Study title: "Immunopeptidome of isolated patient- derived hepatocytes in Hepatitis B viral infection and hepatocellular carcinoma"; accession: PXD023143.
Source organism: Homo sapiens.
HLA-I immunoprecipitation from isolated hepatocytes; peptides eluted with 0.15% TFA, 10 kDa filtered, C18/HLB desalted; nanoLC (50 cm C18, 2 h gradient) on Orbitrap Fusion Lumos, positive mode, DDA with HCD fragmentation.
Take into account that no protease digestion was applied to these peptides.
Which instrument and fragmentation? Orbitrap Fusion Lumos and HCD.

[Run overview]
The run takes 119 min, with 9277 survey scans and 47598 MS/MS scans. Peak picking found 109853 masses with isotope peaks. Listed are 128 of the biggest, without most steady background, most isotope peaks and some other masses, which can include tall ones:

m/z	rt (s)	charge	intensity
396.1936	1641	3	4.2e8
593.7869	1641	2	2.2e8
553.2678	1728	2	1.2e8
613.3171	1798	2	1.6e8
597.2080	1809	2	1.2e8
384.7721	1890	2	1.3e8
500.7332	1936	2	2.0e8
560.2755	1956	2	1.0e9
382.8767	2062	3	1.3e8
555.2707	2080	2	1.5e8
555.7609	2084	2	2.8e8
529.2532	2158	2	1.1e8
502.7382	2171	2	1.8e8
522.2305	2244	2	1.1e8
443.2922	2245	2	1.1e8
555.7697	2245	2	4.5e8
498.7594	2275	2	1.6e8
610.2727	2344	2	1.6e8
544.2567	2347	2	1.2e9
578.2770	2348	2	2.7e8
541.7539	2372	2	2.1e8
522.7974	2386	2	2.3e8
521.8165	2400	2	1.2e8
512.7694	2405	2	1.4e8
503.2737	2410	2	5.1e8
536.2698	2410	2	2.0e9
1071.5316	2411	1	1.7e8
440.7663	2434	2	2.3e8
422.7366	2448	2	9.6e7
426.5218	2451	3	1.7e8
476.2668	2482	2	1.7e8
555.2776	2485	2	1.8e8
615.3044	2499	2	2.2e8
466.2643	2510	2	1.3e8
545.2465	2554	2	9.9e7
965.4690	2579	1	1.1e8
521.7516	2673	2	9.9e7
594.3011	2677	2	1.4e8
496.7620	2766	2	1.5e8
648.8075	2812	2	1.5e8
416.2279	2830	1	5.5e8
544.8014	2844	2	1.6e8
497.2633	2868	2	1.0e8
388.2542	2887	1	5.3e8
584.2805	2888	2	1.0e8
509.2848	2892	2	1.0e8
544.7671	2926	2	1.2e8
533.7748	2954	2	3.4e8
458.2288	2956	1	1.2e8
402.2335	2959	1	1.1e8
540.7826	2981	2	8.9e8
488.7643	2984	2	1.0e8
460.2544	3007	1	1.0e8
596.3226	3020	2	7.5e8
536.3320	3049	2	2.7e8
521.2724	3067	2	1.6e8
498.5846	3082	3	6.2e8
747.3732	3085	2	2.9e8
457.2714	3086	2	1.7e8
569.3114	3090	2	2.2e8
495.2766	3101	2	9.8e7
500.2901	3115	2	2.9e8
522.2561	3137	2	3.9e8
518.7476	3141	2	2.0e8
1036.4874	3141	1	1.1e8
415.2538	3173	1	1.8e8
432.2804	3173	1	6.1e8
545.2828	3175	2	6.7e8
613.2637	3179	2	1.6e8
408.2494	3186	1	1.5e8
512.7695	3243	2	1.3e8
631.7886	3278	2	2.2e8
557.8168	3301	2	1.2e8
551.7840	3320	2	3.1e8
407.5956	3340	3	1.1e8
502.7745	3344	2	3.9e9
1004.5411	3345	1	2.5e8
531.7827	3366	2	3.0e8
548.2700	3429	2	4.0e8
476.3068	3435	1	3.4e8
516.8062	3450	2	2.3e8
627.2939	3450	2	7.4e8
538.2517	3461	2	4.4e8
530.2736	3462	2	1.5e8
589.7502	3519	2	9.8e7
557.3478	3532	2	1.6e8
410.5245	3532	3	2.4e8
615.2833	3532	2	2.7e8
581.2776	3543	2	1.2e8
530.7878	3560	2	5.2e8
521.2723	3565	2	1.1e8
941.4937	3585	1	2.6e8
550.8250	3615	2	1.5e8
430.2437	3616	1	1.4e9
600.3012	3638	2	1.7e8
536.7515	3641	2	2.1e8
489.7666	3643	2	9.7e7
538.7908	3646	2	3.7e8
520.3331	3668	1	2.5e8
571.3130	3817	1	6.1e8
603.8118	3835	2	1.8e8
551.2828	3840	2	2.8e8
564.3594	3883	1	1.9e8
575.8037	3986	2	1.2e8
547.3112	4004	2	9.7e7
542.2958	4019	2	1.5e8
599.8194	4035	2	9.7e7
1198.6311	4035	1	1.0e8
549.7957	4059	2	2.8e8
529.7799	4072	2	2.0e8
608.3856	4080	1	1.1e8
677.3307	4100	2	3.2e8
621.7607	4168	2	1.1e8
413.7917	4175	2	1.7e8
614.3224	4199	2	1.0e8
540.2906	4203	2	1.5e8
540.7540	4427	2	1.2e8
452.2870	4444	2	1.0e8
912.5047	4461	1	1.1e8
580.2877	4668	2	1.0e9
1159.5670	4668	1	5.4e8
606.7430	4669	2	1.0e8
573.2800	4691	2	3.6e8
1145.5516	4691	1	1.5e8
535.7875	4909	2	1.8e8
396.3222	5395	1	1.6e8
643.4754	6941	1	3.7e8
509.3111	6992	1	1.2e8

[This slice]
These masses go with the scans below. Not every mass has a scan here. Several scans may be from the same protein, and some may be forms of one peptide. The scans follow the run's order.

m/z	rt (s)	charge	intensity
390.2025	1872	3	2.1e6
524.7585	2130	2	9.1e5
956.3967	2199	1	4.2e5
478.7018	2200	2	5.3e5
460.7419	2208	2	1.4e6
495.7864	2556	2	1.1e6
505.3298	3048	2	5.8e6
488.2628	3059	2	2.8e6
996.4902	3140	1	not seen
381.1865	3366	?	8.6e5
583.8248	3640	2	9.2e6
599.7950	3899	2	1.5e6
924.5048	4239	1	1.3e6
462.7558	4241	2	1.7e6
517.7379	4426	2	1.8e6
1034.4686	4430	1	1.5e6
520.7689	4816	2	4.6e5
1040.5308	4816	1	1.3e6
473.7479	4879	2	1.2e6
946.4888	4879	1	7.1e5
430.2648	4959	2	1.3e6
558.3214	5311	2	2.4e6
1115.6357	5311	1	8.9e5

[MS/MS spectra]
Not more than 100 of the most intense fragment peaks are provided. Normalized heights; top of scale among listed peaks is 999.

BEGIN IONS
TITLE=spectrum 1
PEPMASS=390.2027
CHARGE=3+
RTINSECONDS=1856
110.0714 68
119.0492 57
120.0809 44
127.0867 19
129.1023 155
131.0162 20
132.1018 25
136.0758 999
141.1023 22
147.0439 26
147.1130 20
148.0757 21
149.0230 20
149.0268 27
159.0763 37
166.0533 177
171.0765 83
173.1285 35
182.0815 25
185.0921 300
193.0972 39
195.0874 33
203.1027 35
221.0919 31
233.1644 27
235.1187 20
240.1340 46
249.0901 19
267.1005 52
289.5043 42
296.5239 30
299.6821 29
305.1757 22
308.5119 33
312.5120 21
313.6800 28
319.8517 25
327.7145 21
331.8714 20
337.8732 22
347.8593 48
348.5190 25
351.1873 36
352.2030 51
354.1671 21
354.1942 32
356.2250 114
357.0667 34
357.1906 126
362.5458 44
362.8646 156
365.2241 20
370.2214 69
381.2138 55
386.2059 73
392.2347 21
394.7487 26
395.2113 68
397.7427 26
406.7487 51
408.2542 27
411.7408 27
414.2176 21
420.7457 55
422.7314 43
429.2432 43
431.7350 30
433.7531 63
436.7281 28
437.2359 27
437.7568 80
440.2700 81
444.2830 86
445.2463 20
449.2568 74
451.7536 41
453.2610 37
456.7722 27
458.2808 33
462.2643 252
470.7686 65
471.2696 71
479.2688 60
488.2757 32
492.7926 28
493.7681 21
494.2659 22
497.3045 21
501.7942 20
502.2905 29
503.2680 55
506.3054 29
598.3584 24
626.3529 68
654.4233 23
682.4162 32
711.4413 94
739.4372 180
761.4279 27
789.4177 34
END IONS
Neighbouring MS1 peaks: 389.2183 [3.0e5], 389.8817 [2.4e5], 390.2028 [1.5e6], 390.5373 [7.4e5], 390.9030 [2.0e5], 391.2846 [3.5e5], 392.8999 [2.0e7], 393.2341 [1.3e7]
Best hit: YGHRKFITM[Oxidation]
Estimated probability: 0.99
Ions assigned:
ion	m/z
imm(H)	110.0714
imm(F)	120.0809
imm(Y)	136.0758
y1	166.0533
a2	193.0972
y2-CH4SO	203.1027
b2	221.0919
y2-H2O	249.0901
y2	267.1005
int. GHR	351.1873
b6-H2O²⁺	386.2059
b6²⁺	395.2113
b7²⁺	451.7536
y8-CH4SO²⁺	471.2696
b8-NH3²⁺	493.7681
y8-H2O²⁺	494.2659
y8²⁺	503.2680
b6	789.4177

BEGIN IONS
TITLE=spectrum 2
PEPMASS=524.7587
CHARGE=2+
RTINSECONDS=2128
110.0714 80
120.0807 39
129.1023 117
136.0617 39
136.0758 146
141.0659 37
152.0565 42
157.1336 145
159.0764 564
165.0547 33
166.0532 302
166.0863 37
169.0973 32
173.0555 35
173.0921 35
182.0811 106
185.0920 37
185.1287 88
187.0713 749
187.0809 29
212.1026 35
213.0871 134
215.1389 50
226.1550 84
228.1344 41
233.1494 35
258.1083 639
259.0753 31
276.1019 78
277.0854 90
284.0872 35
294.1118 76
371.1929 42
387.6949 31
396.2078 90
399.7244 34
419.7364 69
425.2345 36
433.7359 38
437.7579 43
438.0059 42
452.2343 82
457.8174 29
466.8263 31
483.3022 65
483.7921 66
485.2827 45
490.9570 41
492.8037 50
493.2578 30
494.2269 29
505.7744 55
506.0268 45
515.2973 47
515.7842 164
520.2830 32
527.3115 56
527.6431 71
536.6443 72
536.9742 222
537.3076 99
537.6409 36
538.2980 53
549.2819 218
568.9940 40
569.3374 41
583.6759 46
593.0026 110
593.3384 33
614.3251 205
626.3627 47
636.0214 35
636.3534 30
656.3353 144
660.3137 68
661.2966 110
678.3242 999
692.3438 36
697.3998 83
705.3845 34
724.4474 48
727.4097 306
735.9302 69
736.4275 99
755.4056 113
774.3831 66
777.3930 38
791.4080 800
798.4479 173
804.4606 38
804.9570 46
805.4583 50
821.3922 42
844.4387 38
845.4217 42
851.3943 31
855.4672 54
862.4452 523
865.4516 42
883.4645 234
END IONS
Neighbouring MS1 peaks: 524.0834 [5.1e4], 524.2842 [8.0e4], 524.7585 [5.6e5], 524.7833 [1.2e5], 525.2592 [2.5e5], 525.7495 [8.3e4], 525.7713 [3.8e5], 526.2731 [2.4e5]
Best hit: DAALERVQM[Oxidation]
Estimated probability: 0.99
Ions assigned:
ion	m/z
int. AL-CO	157.1336
a2	159.0764
y1	166.0532
int. AL	185.1287
b2	187.0713
int. VQ	228.1344
b3	258.1083
y2-H2O	276.1019
y2-NH3	277.0854
y2	294.1118
b4	371.1929
y6-NH3²⁺	387.6949
y6²⁺	396.2078
y4-CH4SO	485.2827
y4	549.2819
y5-CH4SO	614.3251
b6	656.3353
y5-H2O	660.3137
y5-NH3	661.2966
y5	678.3242
a7	727.4097
b7	755.4056
y6-NH3	774.3831
y6	791.4080
y7-CH4SO	798.4479
y7-H2O	844.4387
y7-NH3	845.4217
a8	855.4672
y7	862.4452
b8-H2O	865.4516
b8	883.4645

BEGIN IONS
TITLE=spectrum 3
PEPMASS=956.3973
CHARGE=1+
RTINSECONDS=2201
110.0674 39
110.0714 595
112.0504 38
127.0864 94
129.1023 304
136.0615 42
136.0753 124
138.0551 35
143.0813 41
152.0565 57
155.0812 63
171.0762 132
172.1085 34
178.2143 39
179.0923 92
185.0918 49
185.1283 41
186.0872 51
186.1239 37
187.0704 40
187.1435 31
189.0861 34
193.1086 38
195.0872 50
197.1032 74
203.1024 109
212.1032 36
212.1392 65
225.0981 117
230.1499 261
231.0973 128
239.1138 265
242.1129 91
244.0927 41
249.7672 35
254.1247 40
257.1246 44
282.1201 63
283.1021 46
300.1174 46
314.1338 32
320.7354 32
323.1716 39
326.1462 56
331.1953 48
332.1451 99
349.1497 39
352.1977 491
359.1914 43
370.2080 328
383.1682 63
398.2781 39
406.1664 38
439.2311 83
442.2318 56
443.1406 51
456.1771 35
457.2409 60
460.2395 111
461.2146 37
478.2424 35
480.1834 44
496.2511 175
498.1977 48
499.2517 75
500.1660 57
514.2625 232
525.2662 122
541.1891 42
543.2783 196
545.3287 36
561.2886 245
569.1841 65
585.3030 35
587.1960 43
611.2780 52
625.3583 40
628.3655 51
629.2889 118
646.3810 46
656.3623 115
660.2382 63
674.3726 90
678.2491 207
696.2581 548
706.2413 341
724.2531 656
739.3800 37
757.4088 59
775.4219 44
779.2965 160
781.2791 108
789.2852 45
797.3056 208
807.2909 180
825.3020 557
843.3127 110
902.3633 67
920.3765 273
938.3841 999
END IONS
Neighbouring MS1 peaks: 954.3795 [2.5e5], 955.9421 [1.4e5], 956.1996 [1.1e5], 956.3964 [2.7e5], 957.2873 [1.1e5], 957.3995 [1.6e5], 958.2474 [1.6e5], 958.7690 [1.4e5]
Best hit: [Gln->pyro-Glu]-QSEDGSHTL
Estimated probability: 0.99
Ions assigned:
ion	m/z
imm(H)	110.0714
a2	171.0762
int. GSH	282.1201
a3	300.1174
int. SHT	326.1462
y3-H2O	352.1977
y3	370.2080
int. GSHT	383.1682
y4-H2O	439.2311
b4	443.1406
y4	457.2409
y5-H2O	496.2511
b5	500.1660
y5	514.2625
b6-H2O	569.1841
b6	587.1960
y6-H2O	611.2780
y6	629.2889
a7	696.2581
b7-H2O	706.2413
b7	724.2531
a8	797.3056
b8-H2O	807.2909
b8	825.3020
precursor-H2O	938.3841

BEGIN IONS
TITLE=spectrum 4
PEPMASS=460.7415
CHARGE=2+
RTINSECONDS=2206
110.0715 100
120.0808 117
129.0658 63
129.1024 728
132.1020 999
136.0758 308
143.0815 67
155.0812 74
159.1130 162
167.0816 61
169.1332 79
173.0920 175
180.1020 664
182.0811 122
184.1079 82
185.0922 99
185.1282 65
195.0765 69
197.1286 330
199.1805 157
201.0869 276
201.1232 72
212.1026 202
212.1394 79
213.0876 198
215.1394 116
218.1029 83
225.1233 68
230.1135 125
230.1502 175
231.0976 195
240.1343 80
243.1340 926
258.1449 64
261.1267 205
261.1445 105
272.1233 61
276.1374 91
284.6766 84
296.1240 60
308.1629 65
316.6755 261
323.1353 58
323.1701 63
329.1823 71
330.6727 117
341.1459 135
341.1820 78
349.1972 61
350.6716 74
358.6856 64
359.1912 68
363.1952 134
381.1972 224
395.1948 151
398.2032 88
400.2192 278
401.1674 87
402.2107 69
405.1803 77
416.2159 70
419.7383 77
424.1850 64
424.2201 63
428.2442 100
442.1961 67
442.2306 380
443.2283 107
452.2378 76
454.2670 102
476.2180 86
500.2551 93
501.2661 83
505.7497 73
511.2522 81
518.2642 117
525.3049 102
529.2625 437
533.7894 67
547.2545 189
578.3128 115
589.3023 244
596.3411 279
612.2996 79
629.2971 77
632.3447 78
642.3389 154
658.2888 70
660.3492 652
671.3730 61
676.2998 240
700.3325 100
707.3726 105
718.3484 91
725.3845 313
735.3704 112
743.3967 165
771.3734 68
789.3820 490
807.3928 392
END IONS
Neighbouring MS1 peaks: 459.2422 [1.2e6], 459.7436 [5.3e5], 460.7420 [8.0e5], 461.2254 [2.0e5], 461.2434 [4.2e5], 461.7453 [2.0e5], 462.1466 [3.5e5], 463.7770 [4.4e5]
Best hit: LM[Oxidation]KEAAEL
Estimated probability: 0.90
Also possible: M[Oxidation]LEKAAEL - 0.05
The evidence is split between these peptides.
Ions assigned (top candidate):
ion	m/z
y1	132.1020
b2-CH4SO	197.1286
y2-H2O	243.1340
b2	261.1267
y2	261.1445
int. EAA	272.1233
int. KEA	329.1823
b6²⁺	330.6727
b7²⁺	395.1948
int. KEAA	400.2192
int. EAAE	401.1674
int. M[Oxidation]KE	405.1803
b4-CH4SO	454.2670
int. M[Oxidation]KEA	476.2180
b4-H2O	500.2551
b4	518.2642
b5-CH4SO	525.3049
b5	589.3023
b6-CH4SO	596.3411
b7-CH4SO	725.3845
y7-CH4SO	743.3967
b7-H2O	771.3734
b7	789.3820
y7	807.3928

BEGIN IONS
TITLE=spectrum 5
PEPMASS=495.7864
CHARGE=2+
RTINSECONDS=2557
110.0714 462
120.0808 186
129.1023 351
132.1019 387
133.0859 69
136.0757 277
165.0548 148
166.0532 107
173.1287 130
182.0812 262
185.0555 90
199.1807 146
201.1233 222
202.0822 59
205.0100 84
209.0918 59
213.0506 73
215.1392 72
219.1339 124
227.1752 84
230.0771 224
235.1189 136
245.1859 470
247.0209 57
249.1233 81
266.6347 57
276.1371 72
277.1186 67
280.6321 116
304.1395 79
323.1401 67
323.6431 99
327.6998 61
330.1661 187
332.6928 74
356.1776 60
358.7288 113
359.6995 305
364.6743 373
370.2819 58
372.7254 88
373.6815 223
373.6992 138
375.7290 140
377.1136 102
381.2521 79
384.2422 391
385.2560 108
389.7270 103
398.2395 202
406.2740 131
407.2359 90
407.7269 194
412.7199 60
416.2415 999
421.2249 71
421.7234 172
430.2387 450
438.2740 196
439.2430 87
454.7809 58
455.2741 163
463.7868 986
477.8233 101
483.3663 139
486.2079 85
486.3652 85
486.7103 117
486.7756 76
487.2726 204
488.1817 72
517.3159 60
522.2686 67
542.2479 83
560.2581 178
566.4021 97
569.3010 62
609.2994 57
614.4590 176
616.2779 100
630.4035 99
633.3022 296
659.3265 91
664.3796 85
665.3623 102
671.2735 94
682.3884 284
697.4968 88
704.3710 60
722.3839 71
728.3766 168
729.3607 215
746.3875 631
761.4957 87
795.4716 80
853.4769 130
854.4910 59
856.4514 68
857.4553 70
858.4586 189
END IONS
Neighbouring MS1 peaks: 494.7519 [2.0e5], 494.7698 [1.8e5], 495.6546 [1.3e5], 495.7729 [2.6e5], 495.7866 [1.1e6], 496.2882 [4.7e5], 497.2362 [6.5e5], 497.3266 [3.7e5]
Best hit: DNM[Oxidation]KKIIL
Estimated probability: 0.99
Ions assigned:
ion	m/z
y1	132.1019
a2	202.0822
b2-NH3	213.0506
y2-H2O	227.1752
b2	230.0771
y2	245.1859
int. KKI	370.2819
b6²⁺	373.6992
b3	377.1136
y6²⁺	381.2521
y7-CH4SO²⁺	406.2740
b7-NH3²⁺	421.7234
b7²⁺	430.2387
y7²⁺	438.2740
precursor-CH4SO²⁺	463.7868
int. KKII	483.3663
y4	486.3652
precursor-NH3²⁺	487.2726
b4-NH3	488.1817
int. M[Oxidation]KKI	517.3159
b5-CH4SO	569.3010
y5	614.4590
b5-NH3	616.2779
b5	633.3022
b6-CH4SO	682.3884
y6-CH4SO	697.4968
b6-H2O	728.3766
b6-NH3	729.3607
b6	746.3875
y6	761.4957
b7-CH4SO	795.4716

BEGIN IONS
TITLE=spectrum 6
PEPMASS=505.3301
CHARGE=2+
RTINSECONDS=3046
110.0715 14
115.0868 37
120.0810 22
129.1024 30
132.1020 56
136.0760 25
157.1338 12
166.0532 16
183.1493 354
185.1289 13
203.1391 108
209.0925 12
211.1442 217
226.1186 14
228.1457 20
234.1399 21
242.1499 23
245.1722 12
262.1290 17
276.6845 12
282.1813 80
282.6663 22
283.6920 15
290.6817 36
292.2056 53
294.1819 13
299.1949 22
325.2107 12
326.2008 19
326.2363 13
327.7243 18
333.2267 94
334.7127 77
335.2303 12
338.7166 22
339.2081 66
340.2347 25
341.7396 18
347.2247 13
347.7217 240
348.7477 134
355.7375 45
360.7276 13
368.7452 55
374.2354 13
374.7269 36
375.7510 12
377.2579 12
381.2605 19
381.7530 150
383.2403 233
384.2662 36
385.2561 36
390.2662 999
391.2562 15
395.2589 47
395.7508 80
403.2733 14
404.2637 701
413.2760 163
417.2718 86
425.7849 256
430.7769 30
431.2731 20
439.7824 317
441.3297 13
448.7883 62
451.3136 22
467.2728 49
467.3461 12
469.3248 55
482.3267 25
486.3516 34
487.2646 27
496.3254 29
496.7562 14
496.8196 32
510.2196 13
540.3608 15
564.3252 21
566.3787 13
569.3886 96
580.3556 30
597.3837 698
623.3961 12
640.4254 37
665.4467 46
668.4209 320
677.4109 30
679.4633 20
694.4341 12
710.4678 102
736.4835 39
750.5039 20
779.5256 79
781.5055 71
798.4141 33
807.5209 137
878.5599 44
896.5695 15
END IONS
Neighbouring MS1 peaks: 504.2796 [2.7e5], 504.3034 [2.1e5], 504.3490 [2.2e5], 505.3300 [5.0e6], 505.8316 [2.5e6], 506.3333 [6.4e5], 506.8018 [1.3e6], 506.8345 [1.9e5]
Best hit: RAKLQPIAL
Estimated probability: 0.99
Ions assigned:
ion	m/z
y1	132.1020
int. PI-CO	183.1493
y2-H2O	185.1289
y2	203.1391
int. PI	211.1442
int. QP	226.1186
b2	228.1457
int. LQ	242.1499
int. PIA	282.1813
b5-NH3²⁺	290.6817
b5²⁺	299.1949
b6-H2O²⁺	338.7166
b6²⁺	347.7217
b7-H2O²⁺	395.2589
b7-NH3²⁺	395.7508
b7²⁺	404.2637
y4	413.2760
b8-H2O²⁺	430.7769
b8-NH3²⁺	431.2731
b8²⁺	439.7824
a4	441.3297
b4-H2O	451.3136
b4	469.3248
precursor-H2O²⁺	496.3254
precursor-NH3²⁺	496.8196
a5	569.3886
b5-NH3	580.3556
b5	597.3837
b6-NH3	677.4109
b6	694.4341
a7	779.5256
b7	807.5209
b8	878.5599

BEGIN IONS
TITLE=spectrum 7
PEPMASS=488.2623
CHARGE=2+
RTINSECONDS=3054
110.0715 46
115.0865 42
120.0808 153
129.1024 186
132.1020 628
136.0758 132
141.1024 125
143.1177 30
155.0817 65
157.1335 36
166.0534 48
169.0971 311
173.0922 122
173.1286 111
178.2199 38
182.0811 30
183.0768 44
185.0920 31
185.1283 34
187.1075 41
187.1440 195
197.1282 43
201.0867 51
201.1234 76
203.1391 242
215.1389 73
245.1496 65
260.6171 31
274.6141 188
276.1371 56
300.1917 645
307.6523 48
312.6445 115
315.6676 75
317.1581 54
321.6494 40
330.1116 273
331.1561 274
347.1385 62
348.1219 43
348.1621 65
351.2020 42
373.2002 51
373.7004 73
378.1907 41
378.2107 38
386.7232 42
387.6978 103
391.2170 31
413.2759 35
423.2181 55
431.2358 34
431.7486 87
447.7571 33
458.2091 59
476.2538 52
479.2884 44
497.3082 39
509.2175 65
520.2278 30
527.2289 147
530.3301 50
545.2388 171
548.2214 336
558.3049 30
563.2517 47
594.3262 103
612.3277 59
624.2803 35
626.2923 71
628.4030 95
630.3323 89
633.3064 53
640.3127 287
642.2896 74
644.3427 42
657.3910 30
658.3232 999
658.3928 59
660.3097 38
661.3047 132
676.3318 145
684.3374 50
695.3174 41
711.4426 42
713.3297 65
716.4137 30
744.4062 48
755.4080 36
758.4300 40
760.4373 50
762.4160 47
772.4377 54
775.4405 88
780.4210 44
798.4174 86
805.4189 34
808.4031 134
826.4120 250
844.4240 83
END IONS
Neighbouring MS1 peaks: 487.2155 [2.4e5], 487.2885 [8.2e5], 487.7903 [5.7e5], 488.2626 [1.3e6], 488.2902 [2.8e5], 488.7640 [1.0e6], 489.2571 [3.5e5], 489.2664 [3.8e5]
Best hit: EAM[Oxidation]KSLPAL
Estimated probability: 0.99
Ions assigned:
ion	m/z
y1	132.1020
a2	173.0922
b2-H2O	183.0768
y2-H2O	185.1283
b2	201.0867
y2	203.1391
y3	300.1917
b3-H2O	330.1116
b3	348.1219
b7-H2O²⁺	378.1907
y4	413.2759
b4-H2O	458.2091
int. M[Oxidation]KSL	476.2538
b5-H2O	545.2388
b5	563.2517
y6	628.4030
b6-H2O	658.3232
b6	676.3318
y7-CH4SO	711.4426
y7	775.4405
b8-CH4SO	780.4210
b8-H2O	826.4120
b8	844.4240

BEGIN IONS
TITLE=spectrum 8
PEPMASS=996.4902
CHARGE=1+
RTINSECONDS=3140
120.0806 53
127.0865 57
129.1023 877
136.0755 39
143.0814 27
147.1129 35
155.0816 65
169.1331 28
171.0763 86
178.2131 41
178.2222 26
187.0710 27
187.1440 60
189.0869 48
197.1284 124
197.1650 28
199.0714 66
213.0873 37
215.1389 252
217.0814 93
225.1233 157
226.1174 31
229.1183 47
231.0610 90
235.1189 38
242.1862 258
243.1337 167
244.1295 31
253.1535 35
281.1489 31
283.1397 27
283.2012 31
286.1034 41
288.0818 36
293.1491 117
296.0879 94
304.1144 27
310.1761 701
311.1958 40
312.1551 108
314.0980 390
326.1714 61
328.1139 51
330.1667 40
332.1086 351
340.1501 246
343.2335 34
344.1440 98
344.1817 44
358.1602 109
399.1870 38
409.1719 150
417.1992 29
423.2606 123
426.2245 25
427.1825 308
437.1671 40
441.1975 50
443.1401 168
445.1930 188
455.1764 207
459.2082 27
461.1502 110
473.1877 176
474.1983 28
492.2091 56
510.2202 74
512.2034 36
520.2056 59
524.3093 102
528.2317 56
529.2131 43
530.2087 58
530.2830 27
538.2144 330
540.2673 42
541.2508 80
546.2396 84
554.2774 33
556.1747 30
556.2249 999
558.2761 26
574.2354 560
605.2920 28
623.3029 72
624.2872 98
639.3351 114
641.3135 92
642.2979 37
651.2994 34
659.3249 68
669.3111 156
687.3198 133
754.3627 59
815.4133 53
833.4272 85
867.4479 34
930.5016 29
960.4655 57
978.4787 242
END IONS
Best hit: ELDDTLKY
Estimated probability: 0.99
Ions assigned:
ion	m/z
imm(Y)	136.0755
a2	215.1389
b2	243.1337
y2	310.1761
int. DDT-H2O	314.0980
a3	330.1667
int. DDT	332.1086
int. TLK	343.2335
int. LDD	344.1440
b3	358.1602
y3	423.2606
a4	445.1930
b4-H2O	455.1764
b4	473.1877
y4	524.3093
a5	546.2396
b5-H2O	556.2249
b5	574.2354
y5	639.3351
a6	659.3249
b6-H2O	669.3111
b6	687.3198
y6	754.3627
b7	815.4133
y7	867.4479
precursor-H2O	978.4787

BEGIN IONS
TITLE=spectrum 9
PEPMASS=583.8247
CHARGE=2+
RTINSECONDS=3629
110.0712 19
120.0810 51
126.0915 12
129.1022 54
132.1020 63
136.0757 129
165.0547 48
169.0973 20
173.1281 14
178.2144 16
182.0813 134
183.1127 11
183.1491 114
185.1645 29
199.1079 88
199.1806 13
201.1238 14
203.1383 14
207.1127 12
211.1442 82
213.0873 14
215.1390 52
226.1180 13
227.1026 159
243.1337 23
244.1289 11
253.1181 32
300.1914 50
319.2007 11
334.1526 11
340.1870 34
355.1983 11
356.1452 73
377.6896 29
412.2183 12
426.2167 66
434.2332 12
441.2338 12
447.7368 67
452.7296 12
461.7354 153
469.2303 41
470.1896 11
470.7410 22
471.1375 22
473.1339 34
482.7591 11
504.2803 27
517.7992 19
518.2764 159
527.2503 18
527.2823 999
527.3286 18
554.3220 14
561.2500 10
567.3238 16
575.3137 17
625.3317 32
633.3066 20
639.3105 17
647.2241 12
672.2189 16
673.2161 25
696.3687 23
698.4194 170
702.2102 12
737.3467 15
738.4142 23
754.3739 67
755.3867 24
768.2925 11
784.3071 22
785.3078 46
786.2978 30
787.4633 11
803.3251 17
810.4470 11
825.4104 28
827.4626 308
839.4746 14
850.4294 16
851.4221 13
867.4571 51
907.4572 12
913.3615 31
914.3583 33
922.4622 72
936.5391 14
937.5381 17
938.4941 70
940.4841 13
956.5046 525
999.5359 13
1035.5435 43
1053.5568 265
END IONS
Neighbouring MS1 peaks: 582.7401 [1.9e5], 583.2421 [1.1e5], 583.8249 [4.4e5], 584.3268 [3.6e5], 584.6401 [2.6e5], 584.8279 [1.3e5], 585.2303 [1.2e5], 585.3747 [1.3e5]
Best hit: LPEEIREPAL
Estimated probability: 0.99
Ions assigned:
ion	m/z
y1	132.1020
int. PA	169.0973
a2	183.1491
int. PE-CO	199.1079
y2	203.1383
b2	211.1442
int. EI-CO	215.1390
int. PE	227.1026
int. EI	243.1337
y3	300.1914
b3	340.1870
int. PEE	356.1452
b7²⁺	434.2332
a4	441.2338
b4	469.2303
b8²⁺	482.7591
b9²⁺	518.2764
y9²⁺	527.2823
y5-H2O	567.3238
precursor-NH3²⁺	575.3137
int. PEEIR	625.3317
y6	698.4194
b6	738.4142
int. PEEIRE	754.3739
y7	827.4626
b7-NH3	850.4294
b7	867.4571
y8-H2O	938.4941
y8	956.5046
b9	1035.5435
y9	1053.5568

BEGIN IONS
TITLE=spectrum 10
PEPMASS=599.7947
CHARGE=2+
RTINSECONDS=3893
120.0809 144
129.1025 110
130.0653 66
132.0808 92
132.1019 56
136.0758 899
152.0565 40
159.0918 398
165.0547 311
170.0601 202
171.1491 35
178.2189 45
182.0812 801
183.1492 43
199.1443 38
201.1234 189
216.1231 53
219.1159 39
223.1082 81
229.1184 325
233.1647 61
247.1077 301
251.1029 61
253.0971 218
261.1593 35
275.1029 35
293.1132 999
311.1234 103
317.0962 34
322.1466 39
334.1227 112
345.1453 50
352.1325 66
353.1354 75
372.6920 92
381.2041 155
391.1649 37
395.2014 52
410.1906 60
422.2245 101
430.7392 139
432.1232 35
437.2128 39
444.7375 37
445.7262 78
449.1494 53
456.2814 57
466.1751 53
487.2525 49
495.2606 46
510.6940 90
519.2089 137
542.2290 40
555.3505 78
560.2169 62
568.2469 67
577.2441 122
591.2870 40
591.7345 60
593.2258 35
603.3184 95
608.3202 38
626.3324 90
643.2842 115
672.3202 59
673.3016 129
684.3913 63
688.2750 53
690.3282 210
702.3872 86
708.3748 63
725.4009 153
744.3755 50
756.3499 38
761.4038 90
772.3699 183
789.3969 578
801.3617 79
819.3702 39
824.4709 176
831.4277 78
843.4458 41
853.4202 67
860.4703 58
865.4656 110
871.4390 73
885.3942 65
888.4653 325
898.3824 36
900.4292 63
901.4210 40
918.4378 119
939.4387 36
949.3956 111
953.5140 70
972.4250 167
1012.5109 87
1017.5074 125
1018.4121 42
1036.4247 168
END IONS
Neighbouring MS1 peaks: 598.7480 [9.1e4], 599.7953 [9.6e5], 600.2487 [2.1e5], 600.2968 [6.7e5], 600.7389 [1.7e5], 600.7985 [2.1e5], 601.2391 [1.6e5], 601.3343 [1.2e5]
Best hit: WM[Oxidation]DKLVVEY
Estimated probability: 0.99
Ions assigned:
ion	m/z
imm(Y)	136.0758
imm(W)	159.0918
int. VV-CO	171.1491
y1	182.0812
int. VV	199.1443
int. VE-CO	201.1234
int. VE	229.1184
y2-H2O	293.1132
y2	311.1234
b2	334.1227
int. M[Oxidation]DK	391.1649
b6²⁺	395.2014
y3	410.1906
b7²⁺	444.7375
b3	449.1494
int. DKLV	456.2814
b4-NH3	560.2169
b4	577.2441
precursor-NH3²⁺	591.2870
b5-CH4SO	626.3324
b5-H2O	672.3202
b5-NH3	673.3016
b5	690.3282
b6-CH4SO	725.4009
a6	761.4038
b6-NH3	772.3699
b6	789.3969
b7-CH4SO	824.4709
a7	860.4703
y7	865.4656
b7-NH3	871.4390
b7	888.4653
b8-CH4SO	953.5140
y8	1012.5109
b8	1017.5074

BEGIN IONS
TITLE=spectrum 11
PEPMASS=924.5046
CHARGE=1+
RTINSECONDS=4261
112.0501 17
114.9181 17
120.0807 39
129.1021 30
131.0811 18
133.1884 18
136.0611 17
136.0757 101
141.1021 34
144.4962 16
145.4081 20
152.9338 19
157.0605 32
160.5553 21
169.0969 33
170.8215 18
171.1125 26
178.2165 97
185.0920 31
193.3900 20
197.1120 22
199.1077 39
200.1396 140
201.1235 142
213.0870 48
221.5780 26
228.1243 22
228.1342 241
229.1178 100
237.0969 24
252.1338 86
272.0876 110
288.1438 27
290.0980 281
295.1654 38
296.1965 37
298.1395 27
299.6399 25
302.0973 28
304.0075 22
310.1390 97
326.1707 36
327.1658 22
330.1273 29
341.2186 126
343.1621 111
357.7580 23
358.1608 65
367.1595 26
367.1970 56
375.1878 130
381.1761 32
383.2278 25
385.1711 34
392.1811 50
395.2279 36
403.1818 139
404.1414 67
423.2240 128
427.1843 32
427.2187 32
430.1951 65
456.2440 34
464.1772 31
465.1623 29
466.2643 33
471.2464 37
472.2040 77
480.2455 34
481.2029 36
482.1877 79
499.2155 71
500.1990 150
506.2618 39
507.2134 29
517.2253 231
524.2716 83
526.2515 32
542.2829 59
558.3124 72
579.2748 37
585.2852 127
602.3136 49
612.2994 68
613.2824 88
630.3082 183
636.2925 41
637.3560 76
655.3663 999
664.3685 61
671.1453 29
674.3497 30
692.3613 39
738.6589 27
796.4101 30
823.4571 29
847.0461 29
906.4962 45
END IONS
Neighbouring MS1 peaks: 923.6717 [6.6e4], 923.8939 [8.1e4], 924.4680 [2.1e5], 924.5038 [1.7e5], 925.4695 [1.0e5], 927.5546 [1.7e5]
Best hit: TPAPPDLTL
Estimated probability: 0.99
Ions assigned:
ion	m/z
a2	171.1125
b2	199.1077
int. PPD	310.1390
int. PDL	326.1707
b4	367.1970
int. APPD	381.1761
int. PPDL	423.2240
int. PDLT	427.2187
int. PPDLT	524.2716
y5	558.3124
b6	579.2748
y6-H2O	637.3560
y6	655.3663
a7	664.3685
b7-H2O	674.3497
b7	692.3613
y8	823.4571
precursor-H2O	906.4962

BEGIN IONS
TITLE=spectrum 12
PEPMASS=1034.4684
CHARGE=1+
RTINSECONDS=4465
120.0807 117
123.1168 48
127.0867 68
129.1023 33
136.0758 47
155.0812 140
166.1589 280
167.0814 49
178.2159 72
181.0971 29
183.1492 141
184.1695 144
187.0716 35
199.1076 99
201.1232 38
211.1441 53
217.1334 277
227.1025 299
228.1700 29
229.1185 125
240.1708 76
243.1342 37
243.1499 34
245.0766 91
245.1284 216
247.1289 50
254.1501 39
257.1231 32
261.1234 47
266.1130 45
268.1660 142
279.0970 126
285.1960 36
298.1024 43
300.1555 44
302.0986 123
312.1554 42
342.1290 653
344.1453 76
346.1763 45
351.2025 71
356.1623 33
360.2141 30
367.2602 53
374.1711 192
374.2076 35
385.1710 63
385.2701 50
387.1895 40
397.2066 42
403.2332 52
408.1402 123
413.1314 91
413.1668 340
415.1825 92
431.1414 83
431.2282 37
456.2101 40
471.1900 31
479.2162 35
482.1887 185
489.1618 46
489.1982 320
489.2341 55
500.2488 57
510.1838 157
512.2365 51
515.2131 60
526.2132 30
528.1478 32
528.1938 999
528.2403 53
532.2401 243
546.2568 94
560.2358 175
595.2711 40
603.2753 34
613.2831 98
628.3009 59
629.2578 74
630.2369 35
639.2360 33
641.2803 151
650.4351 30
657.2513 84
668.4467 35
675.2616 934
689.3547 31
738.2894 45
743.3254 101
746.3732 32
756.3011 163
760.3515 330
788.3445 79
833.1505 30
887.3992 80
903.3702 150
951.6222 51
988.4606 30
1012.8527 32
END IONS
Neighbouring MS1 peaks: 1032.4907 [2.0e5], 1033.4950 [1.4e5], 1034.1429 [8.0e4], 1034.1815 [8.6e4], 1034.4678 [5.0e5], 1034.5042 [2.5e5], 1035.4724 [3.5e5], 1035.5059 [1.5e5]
Best hit: FPEDADIDL
Estimated probability: 0.99
Ions assigned:
ion	m/z
imm(F)	120.0807
a2	217.1334
y2-H2O	229.1185
b2	245.1284
y2	247.1289
int. ADI	300.1555
int. DAD	302.0986
int. PED	342.1290
int. DID	344.1453
a3	346.1763
y3	360.2141
b3	374.1711
int. PEDA	413.1668
int. DADI	415.1825
int. EDAD	431.1414
b4-H2O	471.1900
b4	489.1982
int. PEDAD	528.1938
a5	532.2401
b5	560.2358
int. PEDADI	641.2803
b6-H2O	657.2513
b6	675.2616
a7	760.3515
b7	788.3445
y8	887.3992
b8	903.3702

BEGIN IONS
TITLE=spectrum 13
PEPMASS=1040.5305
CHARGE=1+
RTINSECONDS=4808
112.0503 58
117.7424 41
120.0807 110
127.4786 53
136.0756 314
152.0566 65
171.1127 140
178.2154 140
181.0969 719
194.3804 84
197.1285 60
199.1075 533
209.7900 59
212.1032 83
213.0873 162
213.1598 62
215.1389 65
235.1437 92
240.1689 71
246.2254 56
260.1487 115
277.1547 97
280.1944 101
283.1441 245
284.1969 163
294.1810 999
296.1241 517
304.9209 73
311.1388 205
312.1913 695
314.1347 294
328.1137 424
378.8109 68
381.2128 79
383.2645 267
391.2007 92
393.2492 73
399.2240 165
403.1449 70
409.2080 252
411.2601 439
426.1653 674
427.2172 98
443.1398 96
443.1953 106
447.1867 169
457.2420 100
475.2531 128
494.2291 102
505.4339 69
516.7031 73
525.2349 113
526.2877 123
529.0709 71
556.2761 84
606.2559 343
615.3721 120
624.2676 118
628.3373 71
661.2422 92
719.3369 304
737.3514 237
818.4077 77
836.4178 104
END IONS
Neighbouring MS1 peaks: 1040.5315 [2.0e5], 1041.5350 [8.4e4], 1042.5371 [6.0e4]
Best hit: YFDPTIVSV
Estimated probability: 0.99
Ions assigned:
ion	m/z
imm(F)	120.0807
imm(Y)	136.0756
a2	283.1441
int. PTI-H2O	294.1810
int. DPT-H2O	296.1241
b2	311.1388
int. PTI	312.1913
int. DPT	314.1347
int. PTIV	411.2601
b3	426.1653
int. DPTI	427.2172
b5-H2O	606.2559
y6	615.3721
b5	624.2676
b6-H2O	719.3369
b6	737.3514
b7-H2O	818.4077
b7	836.4178

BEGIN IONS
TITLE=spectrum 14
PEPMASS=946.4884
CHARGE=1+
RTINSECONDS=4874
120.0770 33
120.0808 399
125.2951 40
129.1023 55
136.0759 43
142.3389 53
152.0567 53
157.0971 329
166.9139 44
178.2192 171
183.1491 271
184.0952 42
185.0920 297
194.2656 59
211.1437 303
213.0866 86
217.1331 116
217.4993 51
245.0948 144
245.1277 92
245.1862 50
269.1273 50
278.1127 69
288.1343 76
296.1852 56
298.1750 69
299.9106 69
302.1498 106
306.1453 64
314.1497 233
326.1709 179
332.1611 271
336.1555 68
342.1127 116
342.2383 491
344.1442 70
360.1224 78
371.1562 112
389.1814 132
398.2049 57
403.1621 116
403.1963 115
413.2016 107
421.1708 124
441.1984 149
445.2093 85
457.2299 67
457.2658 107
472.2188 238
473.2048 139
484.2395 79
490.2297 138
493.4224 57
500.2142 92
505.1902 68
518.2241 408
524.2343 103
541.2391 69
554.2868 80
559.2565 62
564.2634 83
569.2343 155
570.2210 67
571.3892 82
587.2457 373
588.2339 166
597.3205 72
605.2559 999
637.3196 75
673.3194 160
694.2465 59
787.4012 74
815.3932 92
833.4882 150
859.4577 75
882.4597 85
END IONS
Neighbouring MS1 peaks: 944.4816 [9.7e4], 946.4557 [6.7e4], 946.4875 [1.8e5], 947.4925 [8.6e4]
Best hit: SPFGTDPLL
Estimated probability: 0.99
Ions assigned:
ion	m/z
imm(F)	120.0808
a2	157.0971
b2	185.0920
y2	245.1862
int. FGT-H2O	288.1343
int. PFG	302.1498
int. FGT	306.1453
int. DPL	326.1709
b3	332.1611
y3	342.2383
int. GTDP	371.1562
b4	389.1814
int. PFGT	403.1963
int. FGTD	421.1708
y4	457.2658
b5-H2O	472.2188
b5	490.2297
int. PFGTD	518.2241
b6-H2O	587.2457
y6-H2O	597.3205
b6	605.2559
a8	787.4012
b8	815.3932
y8	859.4577

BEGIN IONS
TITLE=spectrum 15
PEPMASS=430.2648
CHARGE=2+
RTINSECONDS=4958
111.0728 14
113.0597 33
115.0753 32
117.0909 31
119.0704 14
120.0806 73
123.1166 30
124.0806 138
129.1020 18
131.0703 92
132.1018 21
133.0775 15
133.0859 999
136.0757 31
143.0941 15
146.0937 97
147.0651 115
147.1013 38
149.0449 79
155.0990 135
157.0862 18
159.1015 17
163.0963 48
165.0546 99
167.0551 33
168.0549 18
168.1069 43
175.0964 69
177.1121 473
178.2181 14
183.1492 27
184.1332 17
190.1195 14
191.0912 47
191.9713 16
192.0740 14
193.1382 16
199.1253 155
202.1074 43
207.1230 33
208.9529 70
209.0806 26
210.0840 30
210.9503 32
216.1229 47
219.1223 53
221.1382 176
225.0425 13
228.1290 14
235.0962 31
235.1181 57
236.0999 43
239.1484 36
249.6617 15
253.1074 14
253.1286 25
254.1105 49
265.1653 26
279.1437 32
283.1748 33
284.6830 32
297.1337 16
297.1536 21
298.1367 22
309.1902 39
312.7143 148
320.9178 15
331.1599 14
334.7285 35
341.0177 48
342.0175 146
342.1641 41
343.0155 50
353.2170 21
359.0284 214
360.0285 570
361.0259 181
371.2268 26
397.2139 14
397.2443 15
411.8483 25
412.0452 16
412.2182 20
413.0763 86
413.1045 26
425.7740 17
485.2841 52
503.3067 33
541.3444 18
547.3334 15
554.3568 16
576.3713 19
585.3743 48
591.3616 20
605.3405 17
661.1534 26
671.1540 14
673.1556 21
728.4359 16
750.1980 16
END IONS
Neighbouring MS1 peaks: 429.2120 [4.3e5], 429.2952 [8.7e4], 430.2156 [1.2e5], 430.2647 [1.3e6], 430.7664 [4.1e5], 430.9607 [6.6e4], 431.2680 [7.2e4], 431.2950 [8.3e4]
Best hit: unassigned

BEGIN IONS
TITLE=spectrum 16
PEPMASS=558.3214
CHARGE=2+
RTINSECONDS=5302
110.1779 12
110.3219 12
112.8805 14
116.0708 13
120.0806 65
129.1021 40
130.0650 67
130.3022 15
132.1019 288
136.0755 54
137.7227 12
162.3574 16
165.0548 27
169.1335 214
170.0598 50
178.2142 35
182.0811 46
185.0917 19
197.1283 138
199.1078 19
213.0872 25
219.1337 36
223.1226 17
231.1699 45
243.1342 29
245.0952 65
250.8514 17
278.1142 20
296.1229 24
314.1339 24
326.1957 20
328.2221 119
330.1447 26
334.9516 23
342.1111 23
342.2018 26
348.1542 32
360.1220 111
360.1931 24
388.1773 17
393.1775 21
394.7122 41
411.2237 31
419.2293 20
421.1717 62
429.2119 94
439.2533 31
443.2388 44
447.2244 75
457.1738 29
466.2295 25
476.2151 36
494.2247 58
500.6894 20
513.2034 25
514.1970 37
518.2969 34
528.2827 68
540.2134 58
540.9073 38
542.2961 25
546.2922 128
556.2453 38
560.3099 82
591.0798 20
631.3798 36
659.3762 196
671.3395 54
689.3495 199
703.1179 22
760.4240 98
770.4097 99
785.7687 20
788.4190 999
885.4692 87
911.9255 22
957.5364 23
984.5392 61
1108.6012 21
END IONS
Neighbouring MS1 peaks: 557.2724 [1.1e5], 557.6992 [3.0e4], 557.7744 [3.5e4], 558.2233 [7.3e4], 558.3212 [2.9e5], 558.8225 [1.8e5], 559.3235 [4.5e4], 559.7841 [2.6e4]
Best hit: VPYSVLEPVL
Estimated probability: 0.95
Ions assigned:
ion	m/z
y1	132.1019
imm(Y)	136.0755
a2	169.1335
b2	197.1283
y2	231.1699
int. LE	243.1342
y3	328.2221
int. PYS-H2O	330.1447
int. VLE	342.2018
int. PYS	348.1542
b3	360.1931
a4	419.2293
b4-H2O	429.2119
y4-H2O	439.2533
b4	447.2244
a5	518.2969
b5-H2O	528.2827
b5	546.2922
int. PYSVL	560.3099
a6	631.3798
b6	659.3762
int. PYSVLE	689.3495
a7	760.4240
b7-H2O	770.4097
b7	788.4190
b8	885.4692
b9	984.5392

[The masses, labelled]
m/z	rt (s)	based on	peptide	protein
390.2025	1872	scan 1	YGHRKFITM[Oxidation]	ABHD2
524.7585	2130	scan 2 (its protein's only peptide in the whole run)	DAALERVQM[Oxidation]	TNIP2 (rests on one peptide)
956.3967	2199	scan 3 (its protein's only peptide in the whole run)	[Gln->pyro-Glu]-QSEDGSHTL	HLA-C (rests on one peptide)
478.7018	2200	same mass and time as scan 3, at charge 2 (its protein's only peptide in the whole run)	[Gln->pyro-Glu]-QSEDGSHTL	HLA-C (rests on one peptide)
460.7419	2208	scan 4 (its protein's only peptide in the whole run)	LM[Oxidation]KEAAEL	UBE2J1 (rests on one peptide)
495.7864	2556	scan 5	DNM[Oxidation]KKIIL	ABHD2
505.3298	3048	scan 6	RAKLQPIAL	PPID
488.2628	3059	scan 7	EAM[Oxidation]KSLPAL	NSL1
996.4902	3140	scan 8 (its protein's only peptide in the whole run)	ELDDTLKY	PPP2CA (or a close relative) (rests on one peptide)
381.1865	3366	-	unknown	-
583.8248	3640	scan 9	LPEEIREPAL	NSL1
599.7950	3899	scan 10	WM[Oxidation]DKLVVEY	ABHD2
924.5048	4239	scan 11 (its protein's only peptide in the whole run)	TPAPPDLTL	PGGHG (rests on one peptide)
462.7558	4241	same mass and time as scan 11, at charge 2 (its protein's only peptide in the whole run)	TPAPPDLTL	PGGHG (rests on one peptide)
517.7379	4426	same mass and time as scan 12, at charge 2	FPEDADIDL	PPID
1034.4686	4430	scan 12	FPEDADIDL	PPID
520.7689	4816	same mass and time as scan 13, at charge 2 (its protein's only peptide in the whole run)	YFDPTIVSV	EBPL (rests on one peptide)
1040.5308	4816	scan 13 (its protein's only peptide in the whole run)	YFDPTIVSV	EBPL (rests on one peptide)
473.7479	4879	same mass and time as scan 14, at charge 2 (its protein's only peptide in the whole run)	SPFGTDPLL	TFEC (rests on one peptide)
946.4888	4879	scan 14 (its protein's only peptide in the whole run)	SPFGTDPLL	TFEC (rests on one peptide)
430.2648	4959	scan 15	unknown	-
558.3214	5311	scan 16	VPYSVLEPVL	ELOA
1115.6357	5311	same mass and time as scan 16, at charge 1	VPYSVLEPVL	ELOA

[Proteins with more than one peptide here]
- Scans 1, 5 and 10: 3 peptides of Monoacylglycerol lipase ABHD2 (ABHD2, P08910). These scans cover residues 95-103, 262-269 and 392-400 of its 425 residues.
- Scans 6 and 12: 2 peptides of Peptidyl-prolyl cis-trans isomerase D (PPID, Q08752). These scans cover residues 205-213 and 265-273 of its 370 residues.
- Scans 7 and 9: 2 peptides of Kinetochore-associated protein NSL1 homolog (NSL1, Q96IY1). These scans cover residues 64-73 and 186-194 of its 281 residues.